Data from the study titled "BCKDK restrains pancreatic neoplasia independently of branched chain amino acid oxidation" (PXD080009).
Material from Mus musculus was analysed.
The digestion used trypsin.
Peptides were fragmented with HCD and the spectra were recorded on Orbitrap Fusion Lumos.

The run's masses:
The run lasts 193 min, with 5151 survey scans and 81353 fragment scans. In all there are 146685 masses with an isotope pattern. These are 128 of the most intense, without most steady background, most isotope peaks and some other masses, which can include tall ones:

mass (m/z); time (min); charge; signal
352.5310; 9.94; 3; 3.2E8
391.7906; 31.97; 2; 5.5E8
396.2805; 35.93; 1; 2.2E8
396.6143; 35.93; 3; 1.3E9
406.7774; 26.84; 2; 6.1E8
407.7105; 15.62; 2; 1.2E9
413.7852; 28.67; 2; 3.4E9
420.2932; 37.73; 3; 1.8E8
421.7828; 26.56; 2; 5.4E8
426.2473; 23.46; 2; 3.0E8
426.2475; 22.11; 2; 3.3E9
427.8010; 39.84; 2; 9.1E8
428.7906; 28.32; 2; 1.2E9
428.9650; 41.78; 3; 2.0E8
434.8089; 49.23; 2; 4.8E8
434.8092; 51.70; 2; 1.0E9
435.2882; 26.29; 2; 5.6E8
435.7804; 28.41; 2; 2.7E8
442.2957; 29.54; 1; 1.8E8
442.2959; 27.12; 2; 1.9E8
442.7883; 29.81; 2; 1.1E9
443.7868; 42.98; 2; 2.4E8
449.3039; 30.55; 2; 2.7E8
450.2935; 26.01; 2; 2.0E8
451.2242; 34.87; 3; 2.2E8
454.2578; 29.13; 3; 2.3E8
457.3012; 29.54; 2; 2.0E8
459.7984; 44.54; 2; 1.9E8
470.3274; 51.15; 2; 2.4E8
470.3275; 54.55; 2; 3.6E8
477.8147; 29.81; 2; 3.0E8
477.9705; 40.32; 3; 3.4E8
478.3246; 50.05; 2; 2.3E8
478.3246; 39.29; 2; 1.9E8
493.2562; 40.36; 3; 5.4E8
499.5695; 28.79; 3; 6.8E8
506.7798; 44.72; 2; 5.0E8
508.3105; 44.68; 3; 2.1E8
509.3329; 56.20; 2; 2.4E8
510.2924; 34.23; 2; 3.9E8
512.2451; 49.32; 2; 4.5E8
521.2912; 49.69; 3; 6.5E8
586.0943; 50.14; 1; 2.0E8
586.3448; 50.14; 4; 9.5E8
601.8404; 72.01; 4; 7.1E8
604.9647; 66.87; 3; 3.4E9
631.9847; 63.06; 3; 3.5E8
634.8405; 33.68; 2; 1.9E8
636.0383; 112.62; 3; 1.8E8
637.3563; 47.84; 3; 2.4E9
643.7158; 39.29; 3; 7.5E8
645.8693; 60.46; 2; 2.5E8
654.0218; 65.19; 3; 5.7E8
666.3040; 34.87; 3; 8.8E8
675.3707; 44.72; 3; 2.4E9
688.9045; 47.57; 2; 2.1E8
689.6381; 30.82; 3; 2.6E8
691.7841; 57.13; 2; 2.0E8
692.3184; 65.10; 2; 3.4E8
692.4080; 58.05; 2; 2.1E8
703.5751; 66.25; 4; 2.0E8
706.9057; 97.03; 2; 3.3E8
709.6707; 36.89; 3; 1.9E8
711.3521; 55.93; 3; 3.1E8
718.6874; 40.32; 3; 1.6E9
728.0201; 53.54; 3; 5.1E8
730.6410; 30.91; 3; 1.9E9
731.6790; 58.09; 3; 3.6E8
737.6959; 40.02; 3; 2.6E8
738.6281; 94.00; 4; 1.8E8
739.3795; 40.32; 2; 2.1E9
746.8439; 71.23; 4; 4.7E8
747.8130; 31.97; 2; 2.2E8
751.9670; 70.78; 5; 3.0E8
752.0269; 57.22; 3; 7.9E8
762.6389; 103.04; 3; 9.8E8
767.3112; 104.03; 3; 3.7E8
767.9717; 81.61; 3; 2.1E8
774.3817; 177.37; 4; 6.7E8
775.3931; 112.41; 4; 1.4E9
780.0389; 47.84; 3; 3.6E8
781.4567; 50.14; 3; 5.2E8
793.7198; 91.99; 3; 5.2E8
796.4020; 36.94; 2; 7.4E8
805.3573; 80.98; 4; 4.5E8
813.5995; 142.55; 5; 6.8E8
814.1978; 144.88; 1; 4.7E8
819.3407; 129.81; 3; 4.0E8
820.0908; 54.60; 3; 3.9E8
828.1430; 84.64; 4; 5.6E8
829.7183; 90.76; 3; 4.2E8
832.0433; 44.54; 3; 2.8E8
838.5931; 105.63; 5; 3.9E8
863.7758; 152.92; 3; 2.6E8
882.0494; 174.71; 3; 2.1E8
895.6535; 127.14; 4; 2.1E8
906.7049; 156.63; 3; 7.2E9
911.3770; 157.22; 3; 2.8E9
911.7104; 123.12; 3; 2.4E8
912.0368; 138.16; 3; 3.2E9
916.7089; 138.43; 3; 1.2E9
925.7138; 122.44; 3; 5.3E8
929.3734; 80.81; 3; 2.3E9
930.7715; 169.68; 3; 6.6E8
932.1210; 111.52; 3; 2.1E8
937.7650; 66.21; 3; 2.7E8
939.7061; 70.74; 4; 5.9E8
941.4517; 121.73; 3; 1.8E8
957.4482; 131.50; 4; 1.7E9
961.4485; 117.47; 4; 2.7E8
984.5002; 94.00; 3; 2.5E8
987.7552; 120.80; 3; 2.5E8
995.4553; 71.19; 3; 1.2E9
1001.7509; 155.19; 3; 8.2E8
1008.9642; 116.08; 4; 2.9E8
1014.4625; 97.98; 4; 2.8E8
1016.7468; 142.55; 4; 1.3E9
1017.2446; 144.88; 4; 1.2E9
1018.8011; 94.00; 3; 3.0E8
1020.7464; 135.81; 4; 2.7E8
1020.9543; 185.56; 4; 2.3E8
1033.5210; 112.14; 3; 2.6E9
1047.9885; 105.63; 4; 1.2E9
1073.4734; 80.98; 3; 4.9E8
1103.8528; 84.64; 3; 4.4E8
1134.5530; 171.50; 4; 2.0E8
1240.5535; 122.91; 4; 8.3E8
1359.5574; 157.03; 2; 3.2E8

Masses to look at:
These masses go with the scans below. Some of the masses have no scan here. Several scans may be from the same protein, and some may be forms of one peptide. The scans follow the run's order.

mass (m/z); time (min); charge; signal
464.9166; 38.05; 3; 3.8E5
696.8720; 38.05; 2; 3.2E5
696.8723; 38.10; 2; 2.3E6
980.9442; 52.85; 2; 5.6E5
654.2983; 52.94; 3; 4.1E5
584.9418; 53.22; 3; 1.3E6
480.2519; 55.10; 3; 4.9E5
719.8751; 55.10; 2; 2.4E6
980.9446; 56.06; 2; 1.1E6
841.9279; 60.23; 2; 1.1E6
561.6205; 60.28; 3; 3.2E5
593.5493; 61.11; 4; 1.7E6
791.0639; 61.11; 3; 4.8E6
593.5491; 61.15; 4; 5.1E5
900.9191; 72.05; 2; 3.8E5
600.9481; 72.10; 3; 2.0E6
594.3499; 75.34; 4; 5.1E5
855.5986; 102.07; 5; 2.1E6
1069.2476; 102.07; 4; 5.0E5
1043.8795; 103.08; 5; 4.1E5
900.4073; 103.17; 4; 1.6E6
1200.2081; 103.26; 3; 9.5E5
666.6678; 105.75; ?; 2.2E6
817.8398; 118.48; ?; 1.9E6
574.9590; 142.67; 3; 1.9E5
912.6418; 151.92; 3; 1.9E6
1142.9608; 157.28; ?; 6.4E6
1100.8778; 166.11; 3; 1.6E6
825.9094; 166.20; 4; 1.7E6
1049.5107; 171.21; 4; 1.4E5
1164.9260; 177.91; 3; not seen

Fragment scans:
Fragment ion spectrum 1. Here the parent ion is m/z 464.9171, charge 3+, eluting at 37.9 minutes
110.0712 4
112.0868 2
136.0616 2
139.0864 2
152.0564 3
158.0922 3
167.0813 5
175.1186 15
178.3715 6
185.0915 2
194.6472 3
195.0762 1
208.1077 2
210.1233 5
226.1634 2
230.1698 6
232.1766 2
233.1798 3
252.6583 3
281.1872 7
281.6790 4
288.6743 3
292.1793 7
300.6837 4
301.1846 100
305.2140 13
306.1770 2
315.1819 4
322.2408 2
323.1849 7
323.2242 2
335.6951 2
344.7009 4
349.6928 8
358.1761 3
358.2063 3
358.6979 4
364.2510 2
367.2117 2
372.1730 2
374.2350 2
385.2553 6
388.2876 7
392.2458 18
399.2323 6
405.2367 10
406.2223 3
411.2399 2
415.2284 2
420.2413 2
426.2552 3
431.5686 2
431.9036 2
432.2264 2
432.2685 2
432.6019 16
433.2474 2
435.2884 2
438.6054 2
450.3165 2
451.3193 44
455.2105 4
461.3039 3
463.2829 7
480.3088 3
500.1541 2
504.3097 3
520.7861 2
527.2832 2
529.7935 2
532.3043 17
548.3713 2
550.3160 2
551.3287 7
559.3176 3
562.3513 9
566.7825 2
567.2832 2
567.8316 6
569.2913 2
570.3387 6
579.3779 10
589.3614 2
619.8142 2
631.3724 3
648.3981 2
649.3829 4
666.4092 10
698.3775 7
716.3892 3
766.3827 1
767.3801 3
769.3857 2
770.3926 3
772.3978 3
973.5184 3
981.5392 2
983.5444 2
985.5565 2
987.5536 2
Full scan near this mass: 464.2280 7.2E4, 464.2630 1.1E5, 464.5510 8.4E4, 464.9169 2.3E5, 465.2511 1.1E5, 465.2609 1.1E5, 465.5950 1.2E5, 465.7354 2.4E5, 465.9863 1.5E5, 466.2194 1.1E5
Peak assignments:
451.32: y1
226.16: y1(2+)
579.38: y2
666.41: y3
392.25: b1
463.28: b2
562.35: y2-NH3
281.68: y2-NH3(2+)
648.40: y3-H2O
649.38: y3-NH3
532.30: b3-H3PO4
716.39: b5-H3PO4
364.25: a1
435.29: a2
305.21: whole tag
Candidate: (tmtpro)-SAS(ph)PSQK(tmtpro)
Certainty: 0.98
Protein: RNA polymerase II elongation factor ELL (Ell, O08856)

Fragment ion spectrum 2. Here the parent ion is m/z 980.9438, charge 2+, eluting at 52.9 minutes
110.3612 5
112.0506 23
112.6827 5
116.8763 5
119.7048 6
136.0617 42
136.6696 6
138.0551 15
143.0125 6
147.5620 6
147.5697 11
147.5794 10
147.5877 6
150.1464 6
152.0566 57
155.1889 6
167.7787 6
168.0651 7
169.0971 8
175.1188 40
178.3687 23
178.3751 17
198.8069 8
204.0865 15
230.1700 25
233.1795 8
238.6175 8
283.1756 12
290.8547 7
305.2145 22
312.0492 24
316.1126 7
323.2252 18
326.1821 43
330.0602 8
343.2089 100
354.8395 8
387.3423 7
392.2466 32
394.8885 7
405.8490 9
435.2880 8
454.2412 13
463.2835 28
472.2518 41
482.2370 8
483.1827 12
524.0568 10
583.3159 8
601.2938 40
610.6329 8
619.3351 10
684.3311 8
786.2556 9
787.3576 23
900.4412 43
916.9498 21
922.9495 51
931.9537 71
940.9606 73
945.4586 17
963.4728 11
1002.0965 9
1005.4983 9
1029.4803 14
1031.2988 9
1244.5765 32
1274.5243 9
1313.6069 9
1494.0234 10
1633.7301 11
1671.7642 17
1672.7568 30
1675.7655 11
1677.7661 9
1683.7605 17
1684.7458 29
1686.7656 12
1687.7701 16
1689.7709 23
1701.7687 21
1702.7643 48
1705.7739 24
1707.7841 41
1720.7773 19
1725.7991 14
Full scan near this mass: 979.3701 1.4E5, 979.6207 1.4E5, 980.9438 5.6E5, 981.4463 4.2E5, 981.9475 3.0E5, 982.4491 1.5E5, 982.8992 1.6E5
Peak assignments:
175.12: y1
343.21: y3
472.25: y4
601.29: y5
787.36: y7
900.44: y8
1029.48: y9
1244.58: y11
392.25: b1
463.28: b2
326.18: y3-NH3
454.24: y4-H2O
1313.61: y12-H3PO4
619.34: b4-H3PO4
963.47: b7-H3PO4
435.29: a2
931.95: p-H3PO4(2+)
316.11: GEE internal
305.21: whole tag
Candidate: (tmtpro)-SASS(ph)SQELGEEEPAR
Certainty: 0.85
Competing matches: (tmtpro)-SAS(ph)SSQELGEEEPAR - 0.10
The doubt is over which residue is modified.
Protein: Protein Shroom1 (Shroom1, Q5SX79)

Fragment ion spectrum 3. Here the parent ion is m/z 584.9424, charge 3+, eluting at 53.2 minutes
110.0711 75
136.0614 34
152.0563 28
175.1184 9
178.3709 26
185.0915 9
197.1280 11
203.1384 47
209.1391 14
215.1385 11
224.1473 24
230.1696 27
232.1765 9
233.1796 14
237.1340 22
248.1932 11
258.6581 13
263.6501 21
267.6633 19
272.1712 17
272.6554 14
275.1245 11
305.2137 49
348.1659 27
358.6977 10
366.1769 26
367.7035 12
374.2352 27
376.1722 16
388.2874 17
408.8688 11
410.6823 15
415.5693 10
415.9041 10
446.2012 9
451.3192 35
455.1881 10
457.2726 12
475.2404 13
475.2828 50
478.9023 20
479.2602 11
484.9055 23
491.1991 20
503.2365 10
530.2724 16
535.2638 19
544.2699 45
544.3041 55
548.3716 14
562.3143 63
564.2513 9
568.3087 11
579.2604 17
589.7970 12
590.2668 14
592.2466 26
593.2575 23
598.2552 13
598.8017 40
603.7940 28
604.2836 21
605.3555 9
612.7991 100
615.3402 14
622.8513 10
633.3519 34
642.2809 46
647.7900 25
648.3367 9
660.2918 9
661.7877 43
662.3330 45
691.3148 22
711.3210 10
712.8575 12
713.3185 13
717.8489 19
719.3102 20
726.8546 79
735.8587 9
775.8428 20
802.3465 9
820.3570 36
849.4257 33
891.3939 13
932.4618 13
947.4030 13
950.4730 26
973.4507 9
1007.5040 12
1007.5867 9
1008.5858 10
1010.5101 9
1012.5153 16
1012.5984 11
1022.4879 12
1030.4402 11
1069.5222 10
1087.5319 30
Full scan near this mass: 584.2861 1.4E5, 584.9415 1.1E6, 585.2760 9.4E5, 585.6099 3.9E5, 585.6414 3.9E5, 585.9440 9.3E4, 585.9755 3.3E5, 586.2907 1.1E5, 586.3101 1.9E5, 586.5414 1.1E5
Peak assignments:
203.14: y2
568.31: y5
1022.49: y9
660.29: b3
947.40: b6
593.26: b8(2+)
661.79: b9(2+)
711.32: b10(2+)
775.84: b11(2+)
475.28: b2-H3PO4
562.31: b3-H3PO4
642.28: b3-H2O
633.35: b4-H3PO4
713.32: b4-H2O
849.43: b6-H3PO4
950.47: b7-H3PO4
1030.44: b7-H2O
1087.53: b8-H3PO4
544.27: b8-H3PO4(2+)
612.80: b9-H3PO4(2+)
662.33: b10-H3PO4(2+)
726.85: b11-H3PO4(2+)
579.26: p-NH3(3+)
348.17: HVE-H2O internal
366.18: HVE internal
376.17: THH internal
455.19: TDTH internal
475.24: THHV internal
479.26: HVEL internal
491.20: DTHH internal
503.24: HHVE internal
110.07: immonium H
305.21: whole tag
Candidate: (tmtpro)-S(ph)TSATDTHHVELA
Certainty: 0.98
Protein: Branched-chain alpha-ketoacid dehydrogenase kinase (Bckdk, O55028)

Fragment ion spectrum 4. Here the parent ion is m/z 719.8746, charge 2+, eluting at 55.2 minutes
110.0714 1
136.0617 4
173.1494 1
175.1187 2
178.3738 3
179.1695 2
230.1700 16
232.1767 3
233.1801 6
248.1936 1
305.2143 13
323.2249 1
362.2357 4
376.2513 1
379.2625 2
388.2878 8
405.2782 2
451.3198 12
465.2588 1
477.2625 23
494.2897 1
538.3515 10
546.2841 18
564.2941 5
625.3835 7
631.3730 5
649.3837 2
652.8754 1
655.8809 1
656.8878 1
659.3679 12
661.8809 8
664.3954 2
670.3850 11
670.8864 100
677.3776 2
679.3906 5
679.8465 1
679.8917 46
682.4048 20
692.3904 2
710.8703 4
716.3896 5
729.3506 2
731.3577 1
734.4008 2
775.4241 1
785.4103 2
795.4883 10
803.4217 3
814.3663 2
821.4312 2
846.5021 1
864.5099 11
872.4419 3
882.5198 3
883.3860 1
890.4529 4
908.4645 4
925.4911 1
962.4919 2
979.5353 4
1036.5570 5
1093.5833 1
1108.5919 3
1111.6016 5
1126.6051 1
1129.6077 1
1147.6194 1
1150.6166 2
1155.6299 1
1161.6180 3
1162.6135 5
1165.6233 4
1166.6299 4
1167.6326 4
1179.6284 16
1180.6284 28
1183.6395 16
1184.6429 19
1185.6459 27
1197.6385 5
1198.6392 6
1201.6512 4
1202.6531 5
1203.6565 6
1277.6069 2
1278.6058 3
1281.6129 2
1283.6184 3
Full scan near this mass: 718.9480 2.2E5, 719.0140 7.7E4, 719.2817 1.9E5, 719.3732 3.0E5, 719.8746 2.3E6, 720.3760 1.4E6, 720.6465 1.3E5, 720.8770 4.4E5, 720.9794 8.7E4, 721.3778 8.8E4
Peak assignments:
451.32: y1
538.35: y2
625.38: y3
682.40: y4
795.49: y5
962.49: y6
362.24: b1
477.26: b2
814.37: b5
664.40: y4-H2O
864.51: y6-H3PO4
979.54: y7-H3PO4
546.28: b3-H3PO4
659.37: b4-H3PO4
716.39: b5-H3PO4
803.42: b6-H3PO4
883.39: b6-H2O
890.45: b7-H3PO4
670.89: p-H3PO4(2+)
710.87: p-H2O(2+)
305.21: whole tag
Candidate: (tmtpro)-GDS(ph)IGSSK(tmtpro)
Certainty: 0.99
Protein: R3H domain-containing protein 2 (R3hdm2, Q80TM6)

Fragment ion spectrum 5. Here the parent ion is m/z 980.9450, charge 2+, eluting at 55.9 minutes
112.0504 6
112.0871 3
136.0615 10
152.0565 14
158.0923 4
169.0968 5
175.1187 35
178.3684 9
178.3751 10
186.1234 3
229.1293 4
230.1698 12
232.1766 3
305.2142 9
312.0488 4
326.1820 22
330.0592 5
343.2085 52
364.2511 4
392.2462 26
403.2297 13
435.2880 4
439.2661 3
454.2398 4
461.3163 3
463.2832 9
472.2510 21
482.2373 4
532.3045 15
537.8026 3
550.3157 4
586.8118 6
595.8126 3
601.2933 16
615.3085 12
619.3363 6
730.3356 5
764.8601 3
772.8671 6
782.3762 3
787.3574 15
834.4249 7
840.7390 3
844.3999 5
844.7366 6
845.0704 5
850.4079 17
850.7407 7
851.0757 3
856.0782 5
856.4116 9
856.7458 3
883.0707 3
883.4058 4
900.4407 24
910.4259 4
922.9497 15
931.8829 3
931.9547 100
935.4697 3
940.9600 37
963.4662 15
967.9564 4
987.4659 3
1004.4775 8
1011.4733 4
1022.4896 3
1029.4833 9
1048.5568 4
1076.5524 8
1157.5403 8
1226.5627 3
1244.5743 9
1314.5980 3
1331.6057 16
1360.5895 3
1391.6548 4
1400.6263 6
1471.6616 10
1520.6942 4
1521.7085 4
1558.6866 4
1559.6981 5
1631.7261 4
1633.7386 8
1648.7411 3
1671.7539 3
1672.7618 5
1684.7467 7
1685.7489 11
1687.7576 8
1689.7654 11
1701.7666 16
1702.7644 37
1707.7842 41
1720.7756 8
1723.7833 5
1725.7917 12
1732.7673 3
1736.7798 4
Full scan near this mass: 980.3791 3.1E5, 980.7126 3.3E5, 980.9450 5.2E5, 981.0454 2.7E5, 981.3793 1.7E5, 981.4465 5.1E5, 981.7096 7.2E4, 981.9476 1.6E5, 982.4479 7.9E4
The same precursor as scan 2, but 3 min later. A modification may sit on another residue here, which would move the fragments between the two sites. Shared peaks include scan 2's y1, y3, y4, y5, y7, y8, y9 and y11.
Peak assignments:
175.12: y1
343.21: y3
472.25: y4
601.29: y5
730.34: y6
787.36: y7
900.44: y8
1029.48: y9
1157.54: y10
1244.57: y11
1331.61: y12
392.25: b1
463.28: b2
1360.59: b10
158.09: y1-NH3
229.13: y2-NH3
326.18: y3-NH3
454.24: y4-H2O
1011.47: y9-H2O
1226.56: y11-H2O
1400.63: y13-H3PO4
1471.66: y14-H3PO4
532.30: b3-H3PO4
619.34: b4-H3PO4
834.42: b6-H3PO4
963.47: b7-H3PO4
1076.55: b8-H3PO4
1391.65: b11-H3PO4
1520.69: b12-H3PO4
364.25: a1
435.29: a2
931.95: p-H3PO4(2+)
169.10: PA internal
112.09: immonium R-NH3
305.21: whole tag
1521.71: b12-H3PO4 iso1
Candidate: (tmtpro)-SAS(ph)SSQELGEEEPAR
Certainty: 0.75
Competing matches: (tmtpro)-SASS(ph)SQELGEEEPAR - 0.25
The doubt is over which residue is modified.
Protein: Protein Shroom1 (Shroom1, Q5SX79)

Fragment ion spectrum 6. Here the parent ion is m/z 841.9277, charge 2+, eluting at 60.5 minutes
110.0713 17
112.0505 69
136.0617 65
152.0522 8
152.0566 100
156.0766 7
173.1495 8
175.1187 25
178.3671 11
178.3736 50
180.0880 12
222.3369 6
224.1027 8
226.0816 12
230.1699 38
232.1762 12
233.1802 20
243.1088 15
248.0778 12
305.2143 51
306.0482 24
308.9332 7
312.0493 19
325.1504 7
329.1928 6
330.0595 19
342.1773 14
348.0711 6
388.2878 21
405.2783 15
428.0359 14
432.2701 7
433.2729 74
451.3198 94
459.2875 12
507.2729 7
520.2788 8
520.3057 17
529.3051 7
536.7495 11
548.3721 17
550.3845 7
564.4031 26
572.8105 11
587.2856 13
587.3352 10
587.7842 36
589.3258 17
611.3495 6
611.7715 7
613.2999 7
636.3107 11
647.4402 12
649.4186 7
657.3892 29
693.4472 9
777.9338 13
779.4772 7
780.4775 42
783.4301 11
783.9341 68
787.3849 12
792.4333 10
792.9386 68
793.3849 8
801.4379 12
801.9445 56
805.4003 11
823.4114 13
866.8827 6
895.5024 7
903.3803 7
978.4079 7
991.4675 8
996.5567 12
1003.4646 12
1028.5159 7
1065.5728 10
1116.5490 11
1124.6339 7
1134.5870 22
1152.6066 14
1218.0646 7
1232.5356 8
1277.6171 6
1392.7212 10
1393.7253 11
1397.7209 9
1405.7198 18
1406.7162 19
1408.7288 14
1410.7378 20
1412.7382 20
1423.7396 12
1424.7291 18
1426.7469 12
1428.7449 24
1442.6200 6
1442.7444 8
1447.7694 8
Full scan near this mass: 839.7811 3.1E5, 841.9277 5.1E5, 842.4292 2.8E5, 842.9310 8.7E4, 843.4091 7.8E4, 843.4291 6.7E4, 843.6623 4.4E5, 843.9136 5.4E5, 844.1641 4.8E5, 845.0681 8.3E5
Peak assignments:
451.32: y1
564.40: y2
693.45: y3
780.48: y4
895.50: y5
996.56: y6
433.27: b1
520.31: b2
903.38: b5
1232.54: b8
1065.57: y7-H3PO4
1152.61: y8-H3PO4
589.33: b3-H3PO4
805.40: b5-H3PO4
405.28: a1
792.94: p-H3PO4(2+)
305.21: whole tag
Candidate: (tmtpro)-QSS(ph)TDSELK(tmtpro)
Certainty: 0.98
Protein: R3H domain-containing protein 2 (R3hdm2, Q80TM6)

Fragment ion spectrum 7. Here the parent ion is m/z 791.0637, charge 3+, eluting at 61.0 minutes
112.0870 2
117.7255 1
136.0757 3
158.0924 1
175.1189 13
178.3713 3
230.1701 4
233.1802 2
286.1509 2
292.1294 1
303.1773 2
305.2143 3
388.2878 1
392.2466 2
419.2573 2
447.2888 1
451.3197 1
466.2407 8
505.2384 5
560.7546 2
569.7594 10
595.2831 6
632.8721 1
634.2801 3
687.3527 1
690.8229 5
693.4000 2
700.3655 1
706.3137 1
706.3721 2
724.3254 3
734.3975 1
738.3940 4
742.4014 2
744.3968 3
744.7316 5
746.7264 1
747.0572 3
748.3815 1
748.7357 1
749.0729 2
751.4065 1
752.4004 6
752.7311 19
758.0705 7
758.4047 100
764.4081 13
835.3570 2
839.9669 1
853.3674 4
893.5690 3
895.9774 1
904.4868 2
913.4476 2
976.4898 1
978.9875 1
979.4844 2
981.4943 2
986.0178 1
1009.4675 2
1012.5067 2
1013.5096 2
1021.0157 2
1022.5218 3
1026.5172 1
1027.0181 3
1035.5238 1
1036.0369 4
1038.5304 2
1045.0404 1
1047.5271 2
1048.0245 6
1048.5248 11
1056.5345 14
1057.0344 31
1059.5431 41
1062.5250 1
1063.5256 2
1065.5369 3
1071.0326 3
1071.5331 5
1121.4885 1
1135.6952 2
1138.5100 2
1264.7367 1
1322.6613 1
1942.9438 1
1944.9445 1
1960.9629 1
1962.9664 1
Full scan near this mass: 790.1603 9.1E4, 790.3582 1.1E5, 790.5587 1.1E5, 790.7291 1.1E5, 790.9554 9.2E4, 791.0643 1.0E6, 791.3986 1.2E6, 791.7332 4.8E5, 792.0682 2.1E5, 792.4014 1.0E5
Peak assignments:
175.12: y1
303.18: y2
466.24: y3
595.28: y4
724.33: y5
853.37: y6
1009.47: y7
505.24: y7(2+)
1138.51: y8
569.76: y8(2+)
634.28: y9(2+)
690.82: y10(2+)
392.25: b1
158.09: y1-NH3
286.15: y2-NH3
706.31: y5-H2O
835.36: y6-H2O
1121.49: y8-NH3
560.75: y8-H2O(2+)
893.57: b3-H3PO4
447.29: b3-H3PO4(2+)
1135.70: b5-H3PO4
1264.74: b6-H3PO4
632.87: b6-H3PO4(2+)
839.97: b9-H3PO4(2+)
904.49: b10-H3PO4(2+)
986.02: b11-H3PO4(2+)
758.40: p-H3PO4(3+)
292.13: YQ internal
112.09: immonium R-NH3
136.08: immonium Y
305.21: whole tag
Candidate: (tmtpro)-SK(tmtpro)S(ph)IEEREEEYQR
Certainty: 0.95
Competing matches: (tmtpro)-S(ph)K(tmtpro)SIEEREEEYQR - 0.05
The doubt is over which residue is modified.
Protein: R3H domain-containing protein 2 (R3hdm2, Q80TM6) (or a close relative)

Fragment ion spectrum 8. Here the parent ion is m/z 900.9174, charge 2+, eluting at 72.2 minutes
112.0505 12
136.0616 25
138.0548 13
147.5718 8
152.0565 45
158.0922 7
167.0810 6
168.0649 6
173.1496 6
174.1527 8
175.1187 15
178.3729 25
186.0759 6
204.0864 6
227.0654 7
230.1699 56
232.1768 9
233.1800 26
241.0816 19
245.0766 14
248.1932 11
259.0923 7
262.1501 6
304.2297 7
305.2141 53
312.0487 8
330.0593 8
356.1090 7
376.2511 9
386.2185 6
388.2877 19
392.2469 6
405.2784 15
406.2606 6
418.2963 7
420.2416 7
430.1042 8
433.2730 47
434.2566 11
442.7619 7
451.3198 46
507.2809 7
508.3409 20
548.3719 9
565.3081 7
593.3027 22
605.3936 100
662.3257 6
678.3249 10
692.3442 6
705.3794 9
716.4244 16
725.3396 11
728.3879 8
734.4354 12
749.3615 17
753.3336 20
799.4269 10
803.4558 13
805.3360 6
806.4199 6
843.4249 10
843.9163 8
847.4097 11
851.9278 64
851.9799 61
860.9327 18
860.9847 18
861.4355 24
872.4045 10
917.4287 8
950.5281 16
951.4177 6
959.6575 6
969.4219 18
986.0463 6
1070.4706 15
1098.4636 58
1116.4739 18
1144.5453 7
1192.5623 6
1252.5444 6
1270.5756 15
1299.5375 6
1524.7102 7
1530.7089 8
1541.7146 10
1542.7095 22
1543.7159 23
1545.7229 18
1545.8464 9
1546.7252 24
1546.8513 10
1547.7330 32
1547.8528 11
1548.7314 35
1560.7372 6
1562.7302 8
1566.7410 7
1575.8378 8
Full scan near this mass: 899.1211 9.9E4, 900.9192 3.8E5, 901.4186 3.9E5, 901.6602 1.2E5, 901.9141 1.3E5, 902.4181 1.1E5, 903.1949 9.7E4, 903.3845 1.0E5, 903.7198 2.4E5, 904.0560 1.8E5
Peak assignments:
451.32: y1
508.34: y2
605.39: y3
734.44: y4
433.27: b1
593.30: b2
753.33: b3
716.42: y4-H2O
803.46: y5-H3PO4
950.53: y6-H3PO4
1270.58: y8-H3PO4
969.42: b5-H3PO4
1098.46: b6-H3PO4
1252.54: b8-H3PO4
405.28: a1
565.31: a2
725.34: a3
851.93: p-H3PO4(2+)
305.21: whole tag
Candidate: (tmtpro)-QC(cam)C(cam)FS(ph)EPGK(tmtpro)
Certainty: 0.99
Protein: Protein Shroom1 (Shroom1, Q5SX79)

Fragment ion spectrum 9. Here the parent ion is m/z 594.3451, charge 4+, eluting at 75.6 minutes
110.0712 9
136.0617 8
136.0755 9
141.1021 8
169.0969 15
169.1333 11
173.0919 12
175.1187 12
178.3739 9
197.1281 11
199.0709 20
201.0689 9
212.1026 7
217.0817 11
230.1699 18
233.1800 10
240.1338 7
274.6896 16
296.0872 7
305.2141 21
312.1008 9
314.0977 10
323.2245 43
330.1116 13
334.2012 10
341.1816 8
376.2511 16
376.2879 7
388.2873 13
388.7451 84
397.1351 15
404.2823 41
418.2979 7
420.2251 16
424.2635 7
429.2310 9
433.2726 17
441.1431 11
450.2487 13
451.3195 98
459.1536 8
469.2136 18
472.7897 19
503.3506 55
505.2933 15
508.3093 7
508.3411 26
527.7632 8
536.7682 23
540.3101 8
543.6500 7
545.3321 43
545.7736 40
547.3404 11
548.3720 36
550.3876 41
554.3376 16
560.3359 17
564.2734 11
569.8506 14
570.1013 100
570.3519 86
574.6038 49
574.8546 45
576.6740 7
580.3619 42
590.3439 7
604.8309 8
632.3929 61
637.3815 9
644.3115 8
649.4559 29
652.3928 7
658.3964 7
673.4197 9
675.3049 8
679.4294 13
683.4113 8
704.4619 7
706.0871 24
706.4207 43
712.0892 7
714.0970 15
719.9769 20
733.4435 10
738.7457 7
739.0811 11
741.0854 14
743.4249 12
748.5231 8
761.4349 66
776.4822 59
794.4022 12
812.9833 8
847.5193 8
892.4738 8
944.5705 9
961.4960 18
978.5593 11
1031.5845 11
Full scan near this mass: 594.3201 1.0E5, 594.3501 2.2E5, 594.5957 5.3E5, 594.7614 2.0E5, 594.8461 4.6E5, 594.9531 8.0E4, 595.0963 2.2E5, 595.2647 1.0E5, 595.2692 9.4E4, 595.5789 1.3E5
Peak assignments: no assignments
Candidate: unidentified

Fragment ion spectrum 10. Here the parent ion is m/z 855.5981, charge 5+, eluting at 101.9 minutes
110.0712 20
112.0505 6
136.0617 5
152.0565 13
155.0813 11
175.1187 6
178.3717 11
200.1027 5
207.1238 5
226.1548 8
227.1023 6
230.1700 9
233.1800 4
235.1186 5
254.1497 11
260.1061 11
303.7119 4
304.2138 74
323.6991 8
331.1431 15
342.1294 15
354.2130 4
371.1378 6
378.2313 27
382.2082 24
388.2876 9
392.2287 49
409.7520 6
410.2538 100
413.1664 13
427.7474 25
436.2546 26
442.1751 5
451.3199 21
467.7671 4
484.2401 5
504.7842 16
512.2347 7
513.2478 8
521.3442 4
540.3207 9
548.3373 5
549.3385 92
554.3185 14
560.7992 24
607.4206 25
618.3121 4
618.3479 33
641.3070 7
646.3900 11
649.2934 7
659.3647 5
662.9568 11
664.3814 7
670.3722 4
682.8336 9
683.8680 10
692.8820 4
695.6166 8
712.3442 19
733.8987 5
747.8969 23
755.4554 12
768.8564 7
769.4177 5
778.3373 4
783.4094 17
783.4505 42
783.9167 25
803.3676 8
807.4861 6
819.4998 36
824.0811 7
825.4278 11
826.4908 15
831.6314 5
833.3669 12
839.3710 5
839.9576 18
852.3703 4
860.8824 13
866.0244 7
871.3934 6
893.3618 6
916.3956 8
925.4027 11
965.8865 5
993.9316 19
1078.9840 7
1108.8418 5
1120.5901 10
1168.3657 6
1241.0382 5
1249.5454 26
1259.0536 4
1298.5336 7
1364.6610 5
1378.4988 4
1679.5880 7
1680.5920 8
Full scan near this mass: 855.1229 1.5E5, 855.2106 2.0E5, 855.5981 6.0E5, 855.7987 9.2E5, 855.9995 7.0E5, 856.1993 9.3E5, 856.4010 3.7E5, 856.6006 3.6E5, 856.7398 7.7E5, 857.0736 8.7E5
Peak assignments:
175.12: y1
607.42: y2
304.21: y2(2+)
819.50: y4
410.25: y4(2+)
467.77: y5(2+)
1120.59: y7
560.80: y7(2+)
618.31: y8(2+)
1364.66: y9
682.83: y9(2+)
768.86: y11(2+)
695.62: y15(3+)
1298.53: y20(2+)
866.02: y20(3+)
436.25: b1
549.34: b2
646.39: b3
783.45: b4
392.23: b4(2+)
427.75: b5(2+)
504.78: b7(2+)
554.32: b8(2+)
618.35: b9(2+)
683.87: b10(2+)
747.90: b11(2+)
783.41: b12(2+)
839.96: b13(2+)
803.37: y12-H3PO4(2+)
860.88: y13-H3PO4(2+)
925.40: y14-H3PO4(2+)
965.89: y14-NH3(2+)
993.93: y15-H3PO4(2+)
1078.98: y17-H3PO4(2+)
1249.55: y20-H3PO4(2+)
521.34: a2
755.46: a4
155.08: PG internal
200.10: QA internal
207.12: PH-CO internal
227.10: PE internal
235.12: PH internal
254.15: PGV internal
260.11: QM internal
331.14: MQA internal
342.13: PED internal
382.21: PGVQ internal
413.17: PEDA internal
512.23: PEDAV internal
513.25: PGVQM internal
548.34: DK(tmtpro) internal
641.31: PGVQMQ internal
649.29: PEDAVH internal
110.07: immonium H
783.92: b12(2+) iso1
Candidate: (tmtpro)-MLPHAPGVQMQAIPEDAVHEDS(ph)GDEDGEDPDK(tmtpro)R
Certainty: 0.99
Protein: Histone deacetylase 2 (Hdac2, P70288)

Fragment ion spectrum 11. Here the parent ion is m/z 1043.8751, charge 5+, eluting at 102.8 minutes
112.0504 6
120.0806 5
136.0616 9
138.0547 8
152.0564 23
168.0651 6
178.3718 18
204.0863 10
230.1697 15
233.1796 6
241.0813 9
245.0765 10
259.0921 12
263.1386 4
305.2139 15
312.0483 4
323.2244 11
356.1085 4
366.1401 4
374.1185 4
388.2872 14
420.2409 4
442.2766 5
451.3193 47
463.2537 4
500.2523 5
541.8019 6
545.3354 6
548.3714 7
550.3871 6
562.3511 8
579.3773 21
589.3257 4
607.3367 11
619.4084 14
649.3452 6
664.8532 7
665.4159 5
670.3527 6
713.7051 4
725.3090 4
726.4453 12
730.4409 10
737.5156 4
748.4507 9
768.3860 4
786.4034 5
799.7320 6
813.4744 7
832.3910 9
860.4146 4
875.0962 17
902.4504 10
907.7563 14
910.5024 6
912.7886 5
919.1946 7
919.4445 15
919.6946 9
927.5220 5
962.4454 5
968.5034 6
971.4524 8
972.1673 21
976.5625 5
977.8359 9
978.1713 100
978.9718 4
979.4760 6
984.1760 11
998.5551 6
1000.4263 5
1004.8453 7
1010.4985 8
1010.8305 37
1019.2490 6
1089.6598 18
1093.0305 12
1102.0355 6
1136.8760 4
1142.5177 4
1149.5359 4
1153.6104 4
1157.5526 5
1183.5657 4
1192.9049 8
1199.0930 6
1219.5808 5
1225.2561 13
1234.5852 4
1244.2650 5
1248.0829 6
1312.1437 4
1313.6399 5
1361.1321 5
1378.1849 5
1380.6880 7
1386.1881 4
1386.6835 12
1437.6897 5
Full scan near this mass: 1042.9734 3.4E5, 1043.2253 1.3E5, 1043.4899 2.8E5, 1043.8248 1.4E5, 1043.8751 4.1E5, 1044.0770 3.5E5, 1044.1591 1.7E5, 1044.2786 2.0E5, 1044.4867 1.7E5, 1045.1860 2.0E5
Peak assignments:
451.32: y1
579.38: y2
726.45: y3
813.47: y4
927.52: y5
998.56: y6
607.34: b5(2+)
664.85: b6(2+)
1183.57: b14(2+)
1248.08: b15(2+)
832.39: b15(3+)
1361.13: b17(2+)
907.76: b17(3+)
562.35: y2-NH3
910.50: y5-NH3
1149.54: y18-H3PO4(2+)
1199.09: b15-H3PO4(2+)
1312.14: b17-H3PO4(2+)
120.08: immonium F
305.21: whole tag
Candidate: (tmtpro)-MSEK(tmtpro)EDQVQRTS(ph)EEEPEPSVS(ph)ENEEVDAEEANSFQK(tmtpro) isolated at M+2
Certainty: 0.35
Competing matches: (tmtpro)-MSEK(tmtpro)EDQVQRTS(ph)EEEPEPS(ph)VSENEEVDAEEANSFQK(tmtpro) isolated at M+2 - 0.25; (tmtpro)-MSEK(tmtpro)EDQVQRT(ph)SEEEPEPSVS(ph)ENEEVDAEEANSFQK(tmtpro) isolated at M+2 - 0.15; (tmtpro)-MSEK(tmtpro)EDQVQRT(ph)SEEEPEPS(ph)VSENEEVDAEEANSFQK(tmtpro) isolated at M+2 - 0.10
The doubt is over which residue is modified.
Protein: Beta-taxilin (Txlnb, Q8VBT1)

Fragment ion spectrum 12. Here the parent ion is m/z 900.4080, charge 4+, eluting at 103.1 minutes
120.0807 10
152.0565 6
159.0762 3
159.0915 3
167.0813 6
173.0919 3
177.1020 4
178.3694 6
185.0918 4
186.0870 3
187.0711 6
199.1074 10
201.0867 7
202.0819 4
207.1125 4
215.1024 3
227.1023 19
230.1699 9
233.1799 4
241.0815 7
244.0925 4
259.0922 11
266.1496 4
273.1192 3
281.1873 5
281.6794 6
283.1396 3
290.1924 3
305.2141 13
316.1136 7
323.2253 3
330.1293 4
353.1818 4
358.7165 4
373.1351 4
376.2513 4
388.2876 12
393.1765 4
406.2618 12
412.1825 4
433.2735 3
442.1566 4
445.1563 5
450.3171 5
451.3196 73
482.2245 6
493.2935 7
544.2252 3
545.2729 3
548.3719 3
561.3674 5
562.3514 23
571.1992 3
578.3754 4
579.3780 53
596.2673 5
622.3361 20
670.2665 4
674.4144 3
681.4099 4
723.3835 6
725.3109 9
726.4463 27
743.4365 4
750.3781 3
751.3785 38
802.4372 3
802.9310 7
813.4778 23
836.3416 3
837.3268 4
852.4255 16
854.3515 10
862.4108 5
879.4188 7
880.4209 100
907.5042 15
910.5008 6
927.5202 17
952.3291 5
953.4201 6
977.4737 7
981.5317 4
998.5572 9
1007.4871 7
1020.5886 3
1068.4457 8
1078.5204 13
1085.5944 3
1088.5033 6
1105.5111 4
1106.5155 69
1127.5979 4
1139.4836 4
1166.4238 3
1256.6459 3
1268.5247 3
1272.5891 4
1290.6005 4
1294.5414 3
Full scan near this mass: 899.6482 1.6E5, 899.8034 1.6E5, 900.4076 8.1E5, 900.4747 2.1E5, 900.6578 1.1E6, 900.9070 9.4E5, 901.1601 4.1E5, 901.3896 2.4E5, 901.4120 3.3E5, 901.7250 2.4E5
Peak assignments:
451.32: y1
579.38: y2
290.19: y2(2+)
726.45: y3
813.48: y4
927.52: y5
998.56: y6
1127.60: y7
1256.65: y8
406.26: b1
493.29: b2
622.34: b3
751.38: b4
880.42: b5
977.47: b6
1106.52: b7
1290.60: b9
561.37: y2-H2O
562.35: y2-NH3
281.68: y2-NH3(2+)
910.50: y5-NH3
981.53: y6-NH3
862.41: b5-H2O
1088.50: b7-H2O
1272.59: b9-H2O
723.38: a4
852.43: a5
1078.52: a7
159.08: DA-CO internal
167.08: PS-H2O internal
173.09: AE-CO internal
185.09: PS internal
186.09: AN internal
187.07: DA internal
199.11: EP-CO internal
201.09: AE internal
202.08: NS internal
215.10: VD internal
227.10: EP internal
241.08: EE-H2O internal
244.09: EN internal
259.09: EE internal
273.12: ANS internal
316.11: DAE internal
330.13: AEE internal
373.14: ENE internal
445.16: DAEE internal
120.08: immonium F
305.21: whole tag
Candidate: (tmtpro)-TSEEEPEPSVS(ph)ENEEVDAEEANSFQK(tmtpro)
Certainty: 0.95
Competing matches: (tmtpro)-TSEEEPEPS(ph)VSENEEVDAEEANSFQK(tmtpro) - 0.05
The doubt is over which residue is modified.
Protein: Beta-taxilin (Txlnb, Q8VBT1)

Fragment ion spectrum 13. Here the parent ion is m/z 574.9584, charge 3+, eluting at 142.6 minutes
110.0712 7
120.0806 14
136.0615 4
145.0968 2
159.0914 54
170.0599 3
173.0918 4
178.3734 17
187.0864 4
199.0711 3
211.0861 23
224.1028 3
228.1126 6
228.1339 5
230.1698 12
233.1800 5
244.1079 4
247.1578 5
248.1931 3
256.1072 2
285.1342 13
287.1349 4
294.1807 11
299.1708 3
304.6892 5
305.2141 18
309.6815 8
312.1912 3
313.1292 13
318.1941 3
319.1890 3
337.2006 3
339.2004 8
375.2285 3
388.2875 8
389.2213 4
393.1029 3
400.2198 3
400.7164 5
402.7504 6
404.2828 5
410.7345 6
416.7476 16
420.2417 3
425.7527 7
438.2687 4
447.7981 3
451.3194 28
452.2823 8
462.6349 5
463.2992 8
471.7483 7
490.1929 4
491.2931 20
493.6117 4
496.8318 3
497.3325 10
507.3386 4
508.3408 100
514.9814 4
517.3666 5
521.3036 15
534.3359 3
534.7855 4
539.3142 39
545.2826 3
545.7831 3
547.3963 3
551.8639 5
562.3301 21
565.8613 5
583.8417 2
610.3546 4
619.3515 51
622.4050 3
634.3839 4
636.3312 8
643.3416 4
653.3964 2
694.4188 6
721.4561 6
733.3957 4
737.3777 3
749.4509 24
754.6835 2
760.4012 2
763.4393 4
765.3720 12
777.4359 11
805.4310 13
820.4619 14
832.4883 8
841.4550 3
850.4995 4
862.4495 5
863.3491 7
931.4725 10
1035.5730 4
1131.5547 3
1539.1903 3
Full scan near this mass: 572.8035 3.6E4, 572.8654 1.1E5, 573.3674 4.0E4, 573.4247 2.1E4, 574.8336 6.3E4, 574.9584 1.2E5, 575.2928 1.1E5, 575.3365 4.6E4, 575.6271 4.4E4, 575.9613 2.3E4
Peak assignments:
451.32: y1
508.34: y2
694.42: y3
491.29: b1
562.33: b2
619.35: b3
805.43: b4
862.45: b5
339.20: y3-NH3(2+)
763.44: y4-H3PO4
820.46: y5-H3PO4
410.73: y5-H3PO4(2+)
931.47: b6-H3PO4
463.30: a1
534.34: a2
777.44: a4
159.09: immonium W
305.21: whole tag
Candidate: (tmtpro)-WAGWGS(ph)WGK(tmtpro)
Certainty: 0.99
Protein: Protein Noxp20 (Fam114a1, Q9D281)

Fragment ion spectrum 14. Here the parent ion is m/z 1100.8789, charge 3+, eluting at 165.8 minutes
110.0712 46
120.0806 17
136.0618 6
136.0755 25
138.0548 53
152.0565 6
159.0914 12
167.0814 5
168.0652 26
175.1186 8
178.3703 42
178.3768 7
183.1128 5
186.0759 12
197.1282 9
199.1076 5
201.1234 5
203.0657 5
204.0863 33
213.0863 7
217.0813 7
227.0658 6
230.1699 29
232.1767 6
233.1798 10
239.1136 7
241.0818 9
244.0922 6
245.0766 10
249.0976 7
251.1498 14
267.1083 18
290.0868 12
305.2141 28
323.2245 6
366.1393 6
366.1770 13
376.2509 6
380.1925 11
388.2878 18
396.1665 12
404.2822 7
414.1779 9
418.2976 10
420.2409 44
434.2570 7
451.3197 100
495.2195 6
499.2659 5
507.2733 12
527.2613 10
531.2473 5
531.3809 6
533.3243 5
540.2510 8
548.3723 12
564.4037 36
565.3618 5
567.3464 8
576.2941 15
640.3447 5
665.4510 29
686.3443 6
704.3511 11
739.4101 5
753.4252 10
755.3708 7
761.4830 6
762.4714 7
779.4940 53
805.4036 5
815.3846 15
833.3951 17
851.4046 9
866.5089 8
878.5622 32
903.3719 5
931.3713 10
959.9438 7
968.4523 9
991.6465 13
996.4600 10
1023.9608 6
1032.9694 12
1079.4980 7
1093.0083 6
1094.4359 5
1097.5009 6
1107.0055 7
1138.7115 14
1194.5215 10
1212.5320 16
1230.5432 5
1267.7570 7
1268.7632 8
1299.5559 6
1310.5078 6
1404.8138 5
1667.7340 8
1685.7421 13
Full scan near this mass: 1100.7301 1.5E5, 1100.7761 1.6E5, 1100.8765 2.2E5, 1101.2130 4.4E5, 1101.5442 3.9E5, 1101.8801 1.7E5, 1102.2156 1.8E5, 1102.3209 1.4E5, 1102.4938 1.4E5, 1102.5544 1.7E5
Peak assignments:
451.32: y1
564.40: y2
665.45: y3
779.49: y4
878.56: y5
991.65: y6
1138.71: y7
1267.76: y8
1404.81: y9
420.24: b1
507.27: b2
931.37: b5
1094.44: b6
1310.51: b8
761.48: y4-H2O
762.47: y4-NH3
576.29: b3-H3PO4
704.35: b4-H3PO4
833.40: b5-H3PO4
996.46: b6-H3PO4
1097.50: b7-H3PO4
1212.53: b8-H3PO4
1299.56: b9-H3PO4
1685.74: b13-H3PO4
968.45: b15-H3PO4(2+)
1032.97: b16-H3PO4(2+)
903.37: a5
203.07: DS internal
217.08: TD internal
239.11: HE-CO internal
249.10: HE-H2O internal
251.15: LH internal
267.11: HE internal
366.18: DLH internal
380.19: LHE internal
396.17: HEF-H2O internal
414.18: HEF internal
495.22: DLHE internal
527.26: LHEF internal
110.07: immonium H
120.08: immonium F
136.08: immonium Y
305.21: whole tag
1268.76: y8 iso1
Candidate: (tmtpro)-DSS(ph)QEYTDSTGIDLHEFLVNTLK(tmtpro)
Certainty: 0.98
Protein: R3H domain-containing protein 2 (R3hdm2, Q80TM6)

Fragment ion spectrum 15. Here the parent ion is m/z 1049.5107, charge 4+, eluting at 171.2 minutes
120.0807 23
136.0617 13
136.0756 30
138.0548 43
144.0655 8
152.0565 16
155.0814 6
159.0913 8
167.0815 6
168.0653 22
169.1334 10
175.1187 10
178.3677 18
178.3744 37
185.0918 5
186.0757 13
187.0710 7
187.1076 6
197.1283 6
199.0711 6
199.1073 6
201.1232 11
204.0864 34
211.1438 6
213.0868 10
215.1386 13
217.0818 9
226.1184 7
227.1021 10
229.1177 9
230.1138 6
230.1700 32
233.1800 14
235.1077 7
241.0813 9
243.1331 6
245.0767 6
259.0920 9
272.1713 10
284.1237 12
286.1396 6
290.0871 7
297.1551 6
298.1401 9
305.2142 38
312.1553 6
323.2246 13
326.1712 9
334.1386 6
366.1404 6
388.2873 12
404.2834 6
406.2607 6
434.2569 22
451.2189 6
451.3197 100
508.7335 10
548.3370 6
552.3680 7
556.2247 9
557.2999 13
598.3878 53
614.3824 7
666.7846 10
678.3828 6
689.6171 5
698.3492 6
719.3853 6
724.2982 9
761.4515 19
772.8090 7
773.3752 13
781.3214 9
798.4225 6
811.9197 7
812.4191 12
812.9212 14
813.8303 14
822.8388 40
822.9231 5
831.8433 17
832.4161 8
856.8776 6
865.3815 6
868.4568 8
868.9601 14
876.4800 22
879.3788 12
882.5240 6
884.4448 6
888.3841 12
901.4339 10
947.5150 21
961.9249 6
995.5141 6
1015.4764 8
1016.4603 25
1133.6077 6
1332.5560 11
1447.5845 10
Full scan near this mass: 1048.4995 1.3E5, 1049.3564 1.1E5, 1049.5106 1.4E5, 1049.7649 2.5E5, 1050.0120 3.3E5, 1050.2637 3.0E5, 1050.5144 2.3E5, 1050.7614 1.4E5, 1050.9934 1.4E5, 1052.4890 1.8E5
Peak assignments:
451.32: y1
598.39: y2
761.45: y3
876.48: y4
947.52: y5
1133.61: y7
557.30: b2
773.38: b4
901.43: b5
451.22: b5(2+)
1016.46: b6
508.73: b6(2+)
1332.56: b9
666.78: b9(2+)
1447.58: b10
724.30: b10(2+)
781.32: b11(2+)
831.84: b12(2+)
888.38: b13(2+)
961.92: b14(2+)
772.81: b11-NH3(2+)
822.84: b12-H2O(2+)
879.38: b13-H2O(2+)
286.14: VAD internal
120.08: immonium F
136.08: immonium Y
305.21: whole tag
Candidate: (tmtpro)-HDSEQDNSDN(deam)NTIFVQGLGENVTIESVADYFK(tmtpro)
Certainty: 0.95
Protein: RNA-binding protein FUS (Fus, P56959)

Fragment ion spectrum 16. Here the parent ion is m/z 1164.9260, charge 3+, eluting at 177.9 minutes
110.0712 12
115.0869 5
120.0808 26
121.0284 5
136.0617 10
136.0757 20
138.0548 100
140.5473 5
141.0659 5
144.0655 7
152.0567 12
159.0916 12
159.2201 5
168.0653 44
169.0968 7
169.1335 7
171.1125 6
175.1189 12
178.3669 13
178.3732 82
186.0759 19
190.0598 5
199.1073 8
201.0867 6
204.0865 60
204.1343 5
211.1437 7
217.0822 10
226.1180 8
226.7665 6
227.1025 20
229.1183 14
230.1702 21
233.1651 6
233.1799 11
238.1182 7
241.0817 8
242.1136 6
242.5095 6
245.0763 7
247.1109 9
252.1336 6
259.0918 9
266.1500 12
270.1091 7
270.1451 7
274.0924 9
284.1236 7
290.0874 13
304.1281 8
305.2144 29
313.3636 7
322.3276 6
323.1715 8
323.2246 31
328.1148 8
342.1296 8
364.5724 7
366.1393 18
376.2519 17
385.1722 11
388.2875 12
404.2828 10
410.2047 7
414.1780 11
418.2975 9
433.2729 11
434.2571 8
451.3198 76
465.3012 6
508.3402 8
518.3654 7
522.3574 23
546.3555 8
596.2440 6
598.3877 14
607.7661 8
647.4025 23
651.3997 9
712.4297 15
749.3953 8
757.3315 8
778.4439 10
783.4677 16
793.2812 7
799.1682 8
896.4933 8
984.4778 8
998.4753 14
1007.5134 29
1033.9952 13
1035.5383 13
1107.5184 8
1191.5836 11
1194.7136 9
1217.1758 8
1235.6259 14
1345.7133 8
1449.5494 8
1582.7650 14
Peak assignments: no assignments
Candidate: unidentified

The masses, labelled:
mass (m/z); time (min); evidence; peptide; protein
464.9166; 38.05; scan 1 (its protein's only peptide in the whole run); (tmtpro)-SAS(ph)PSQK(tmtpro); Ell (rests on one peptide)
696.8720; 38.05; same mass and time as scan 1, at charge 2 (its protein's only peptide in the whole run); (tmtpro)-SAS(ph)PSQK(tmtpro); Ell (rests on one peptide)
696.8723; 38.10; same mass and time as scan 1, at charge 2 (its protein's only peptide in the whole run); (tmtpro)-SAS(ph)PSQK(tmtpro); Ell (rests on one peptide)
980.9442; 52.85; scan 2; (tmtpro)-SASS(ph)SQELGEEEPAR (site uncertain); Shroom1
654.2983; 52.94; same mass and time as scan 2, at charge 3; (tmtpro)-SASS(ph)SQELGEEEPAR (site uncertain); Shroom1
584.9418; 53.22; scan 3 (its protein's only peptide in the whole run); (tmtpro)-S(ph)TSATDTHHVELA; Bckdk (rests on one peptide)
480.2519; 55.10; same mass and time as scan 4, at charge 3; (tmtpro)-GDS(ph)IGSSK(tmtpro); R3hdm2
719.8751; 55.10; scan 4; (tmtpro)-GDS(ph)IGSSK(tmtpro); R3hdm2
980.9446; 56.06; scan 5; (tmtpro)-SAS(ph)SSQELGEEEPAR (site uncertain); Shroom1
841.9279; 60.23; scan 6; (tmtpro)-QSS(ph)TDSELK(tmtpro); R3hdm2
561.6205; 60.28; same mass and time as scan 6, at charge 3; (tmtpro)-QSS(ph)TDSELK(tmtpro); R3hdm2
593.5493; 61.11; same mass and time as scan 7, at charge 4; (tmtpro)-SK(tmtpro)S(ph)IEEREEEYQR (site uncertain); R3hdm2 (or a close relative)
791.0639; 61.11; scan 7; (tmtpro)-SK(tmtpro)S(ph)IEEREEEYQR (site uncertain); R3hdm2 (or a close relative)
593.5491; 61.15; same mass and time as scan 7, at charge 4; (tmtpro)-SK(tmtpro)S(ph)IEEREEEYQR (site uncertain); R3hdm2 (or a close relative)
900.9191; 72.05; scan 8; (tmtpro)-QC(cam)C(cam)FS(ph)EPGK(tmtpro); Shroom1
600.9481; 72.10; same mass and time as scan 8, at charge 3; (tmtpro)-QC(cam)C(cam)FS(ph)EPGK(tmtpro); Shroom1
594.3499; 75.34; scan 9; not assigned; -
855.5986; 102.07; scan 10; (tmtpro)-MLPHAPGVQMQAIPEDAVHEDS(ph)GDEDGEDPDK(tmtpro)R; Hdac2
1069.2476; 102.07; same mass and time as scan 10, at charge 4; (tmtpro)-MLPHAPGVQMQAIPEDAVHEDS(ph)GDEDGEDPDK(tmtpro)R; Hdac2
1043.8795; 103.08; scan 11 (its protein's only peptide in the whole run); (tmtpro)-MSEK(tmtpro)EDQVQRTS(ph)EEEPEPSVS(ph)ENEEVDAEEANSFQK(tmtpro) isolated at M+2 (site uncertain); Txlnb (rests on one peptide)
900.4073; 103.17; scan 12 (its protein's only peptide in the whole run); (tmtpro)-TSEEEPEPSVS(ph)ENEEVDAEEANSFQK(tmtpro) (site uncertain); Txlnb (rests on one peptide)
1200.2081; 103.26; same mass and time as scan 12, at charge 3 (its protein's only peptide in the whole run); (tmtpro)-TSEEEPEPSVS(ph)ENEEVDAEEANSFQK(tmtpro) (site uncertain); Txlnb (rests on one peptide)
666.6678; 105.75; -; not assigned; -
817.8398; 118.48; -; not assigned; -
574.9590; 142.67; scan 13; (tmtpro)-WAGWGS(ph)WGK(tmtpro); Fam114a1
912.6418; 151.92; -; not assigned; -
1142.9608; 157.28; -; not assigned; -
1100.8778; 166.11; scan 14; (tmtpro)-DSS(ph)QEYTDSTGIDLHEFLVNTLK(tmtpro); R3hdm2
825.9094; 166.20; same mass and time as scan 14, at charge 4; (tmtpro)-DSS(ph)QEYTDSTGIDLHEFLVNTLK(tmtpro); R3hdm2
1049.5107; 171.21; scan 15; (tmtpro)-HDSEQDNSDN(deam)NTIFVQGLGENVTIESVADYFK(tmtpro); Fus
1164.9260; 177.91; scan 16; not assigned; -

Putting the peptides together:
- Scans 2, 5 and 8: 2 peptides of Protein Shroom1 (Shroom1, Q5SX79). These scans cover residues 186-200 and 220-228 of its 823 residues.
- Scans 4, 6, 7 and 14: 4 peptides of R3H domain-containing protein 2 (R3hdm2, Q80TM6). These scans cover residues 141-163, 281-293, 345-353 and 391-398 of its 1044 residues. 1 of the peptides could also come from a close relative.
- Scans 11 and 12: 2 peptides of Beta-taxilin (Txlnb, Q8VBT1). These scans cover residues 466-501 of its 685 residues.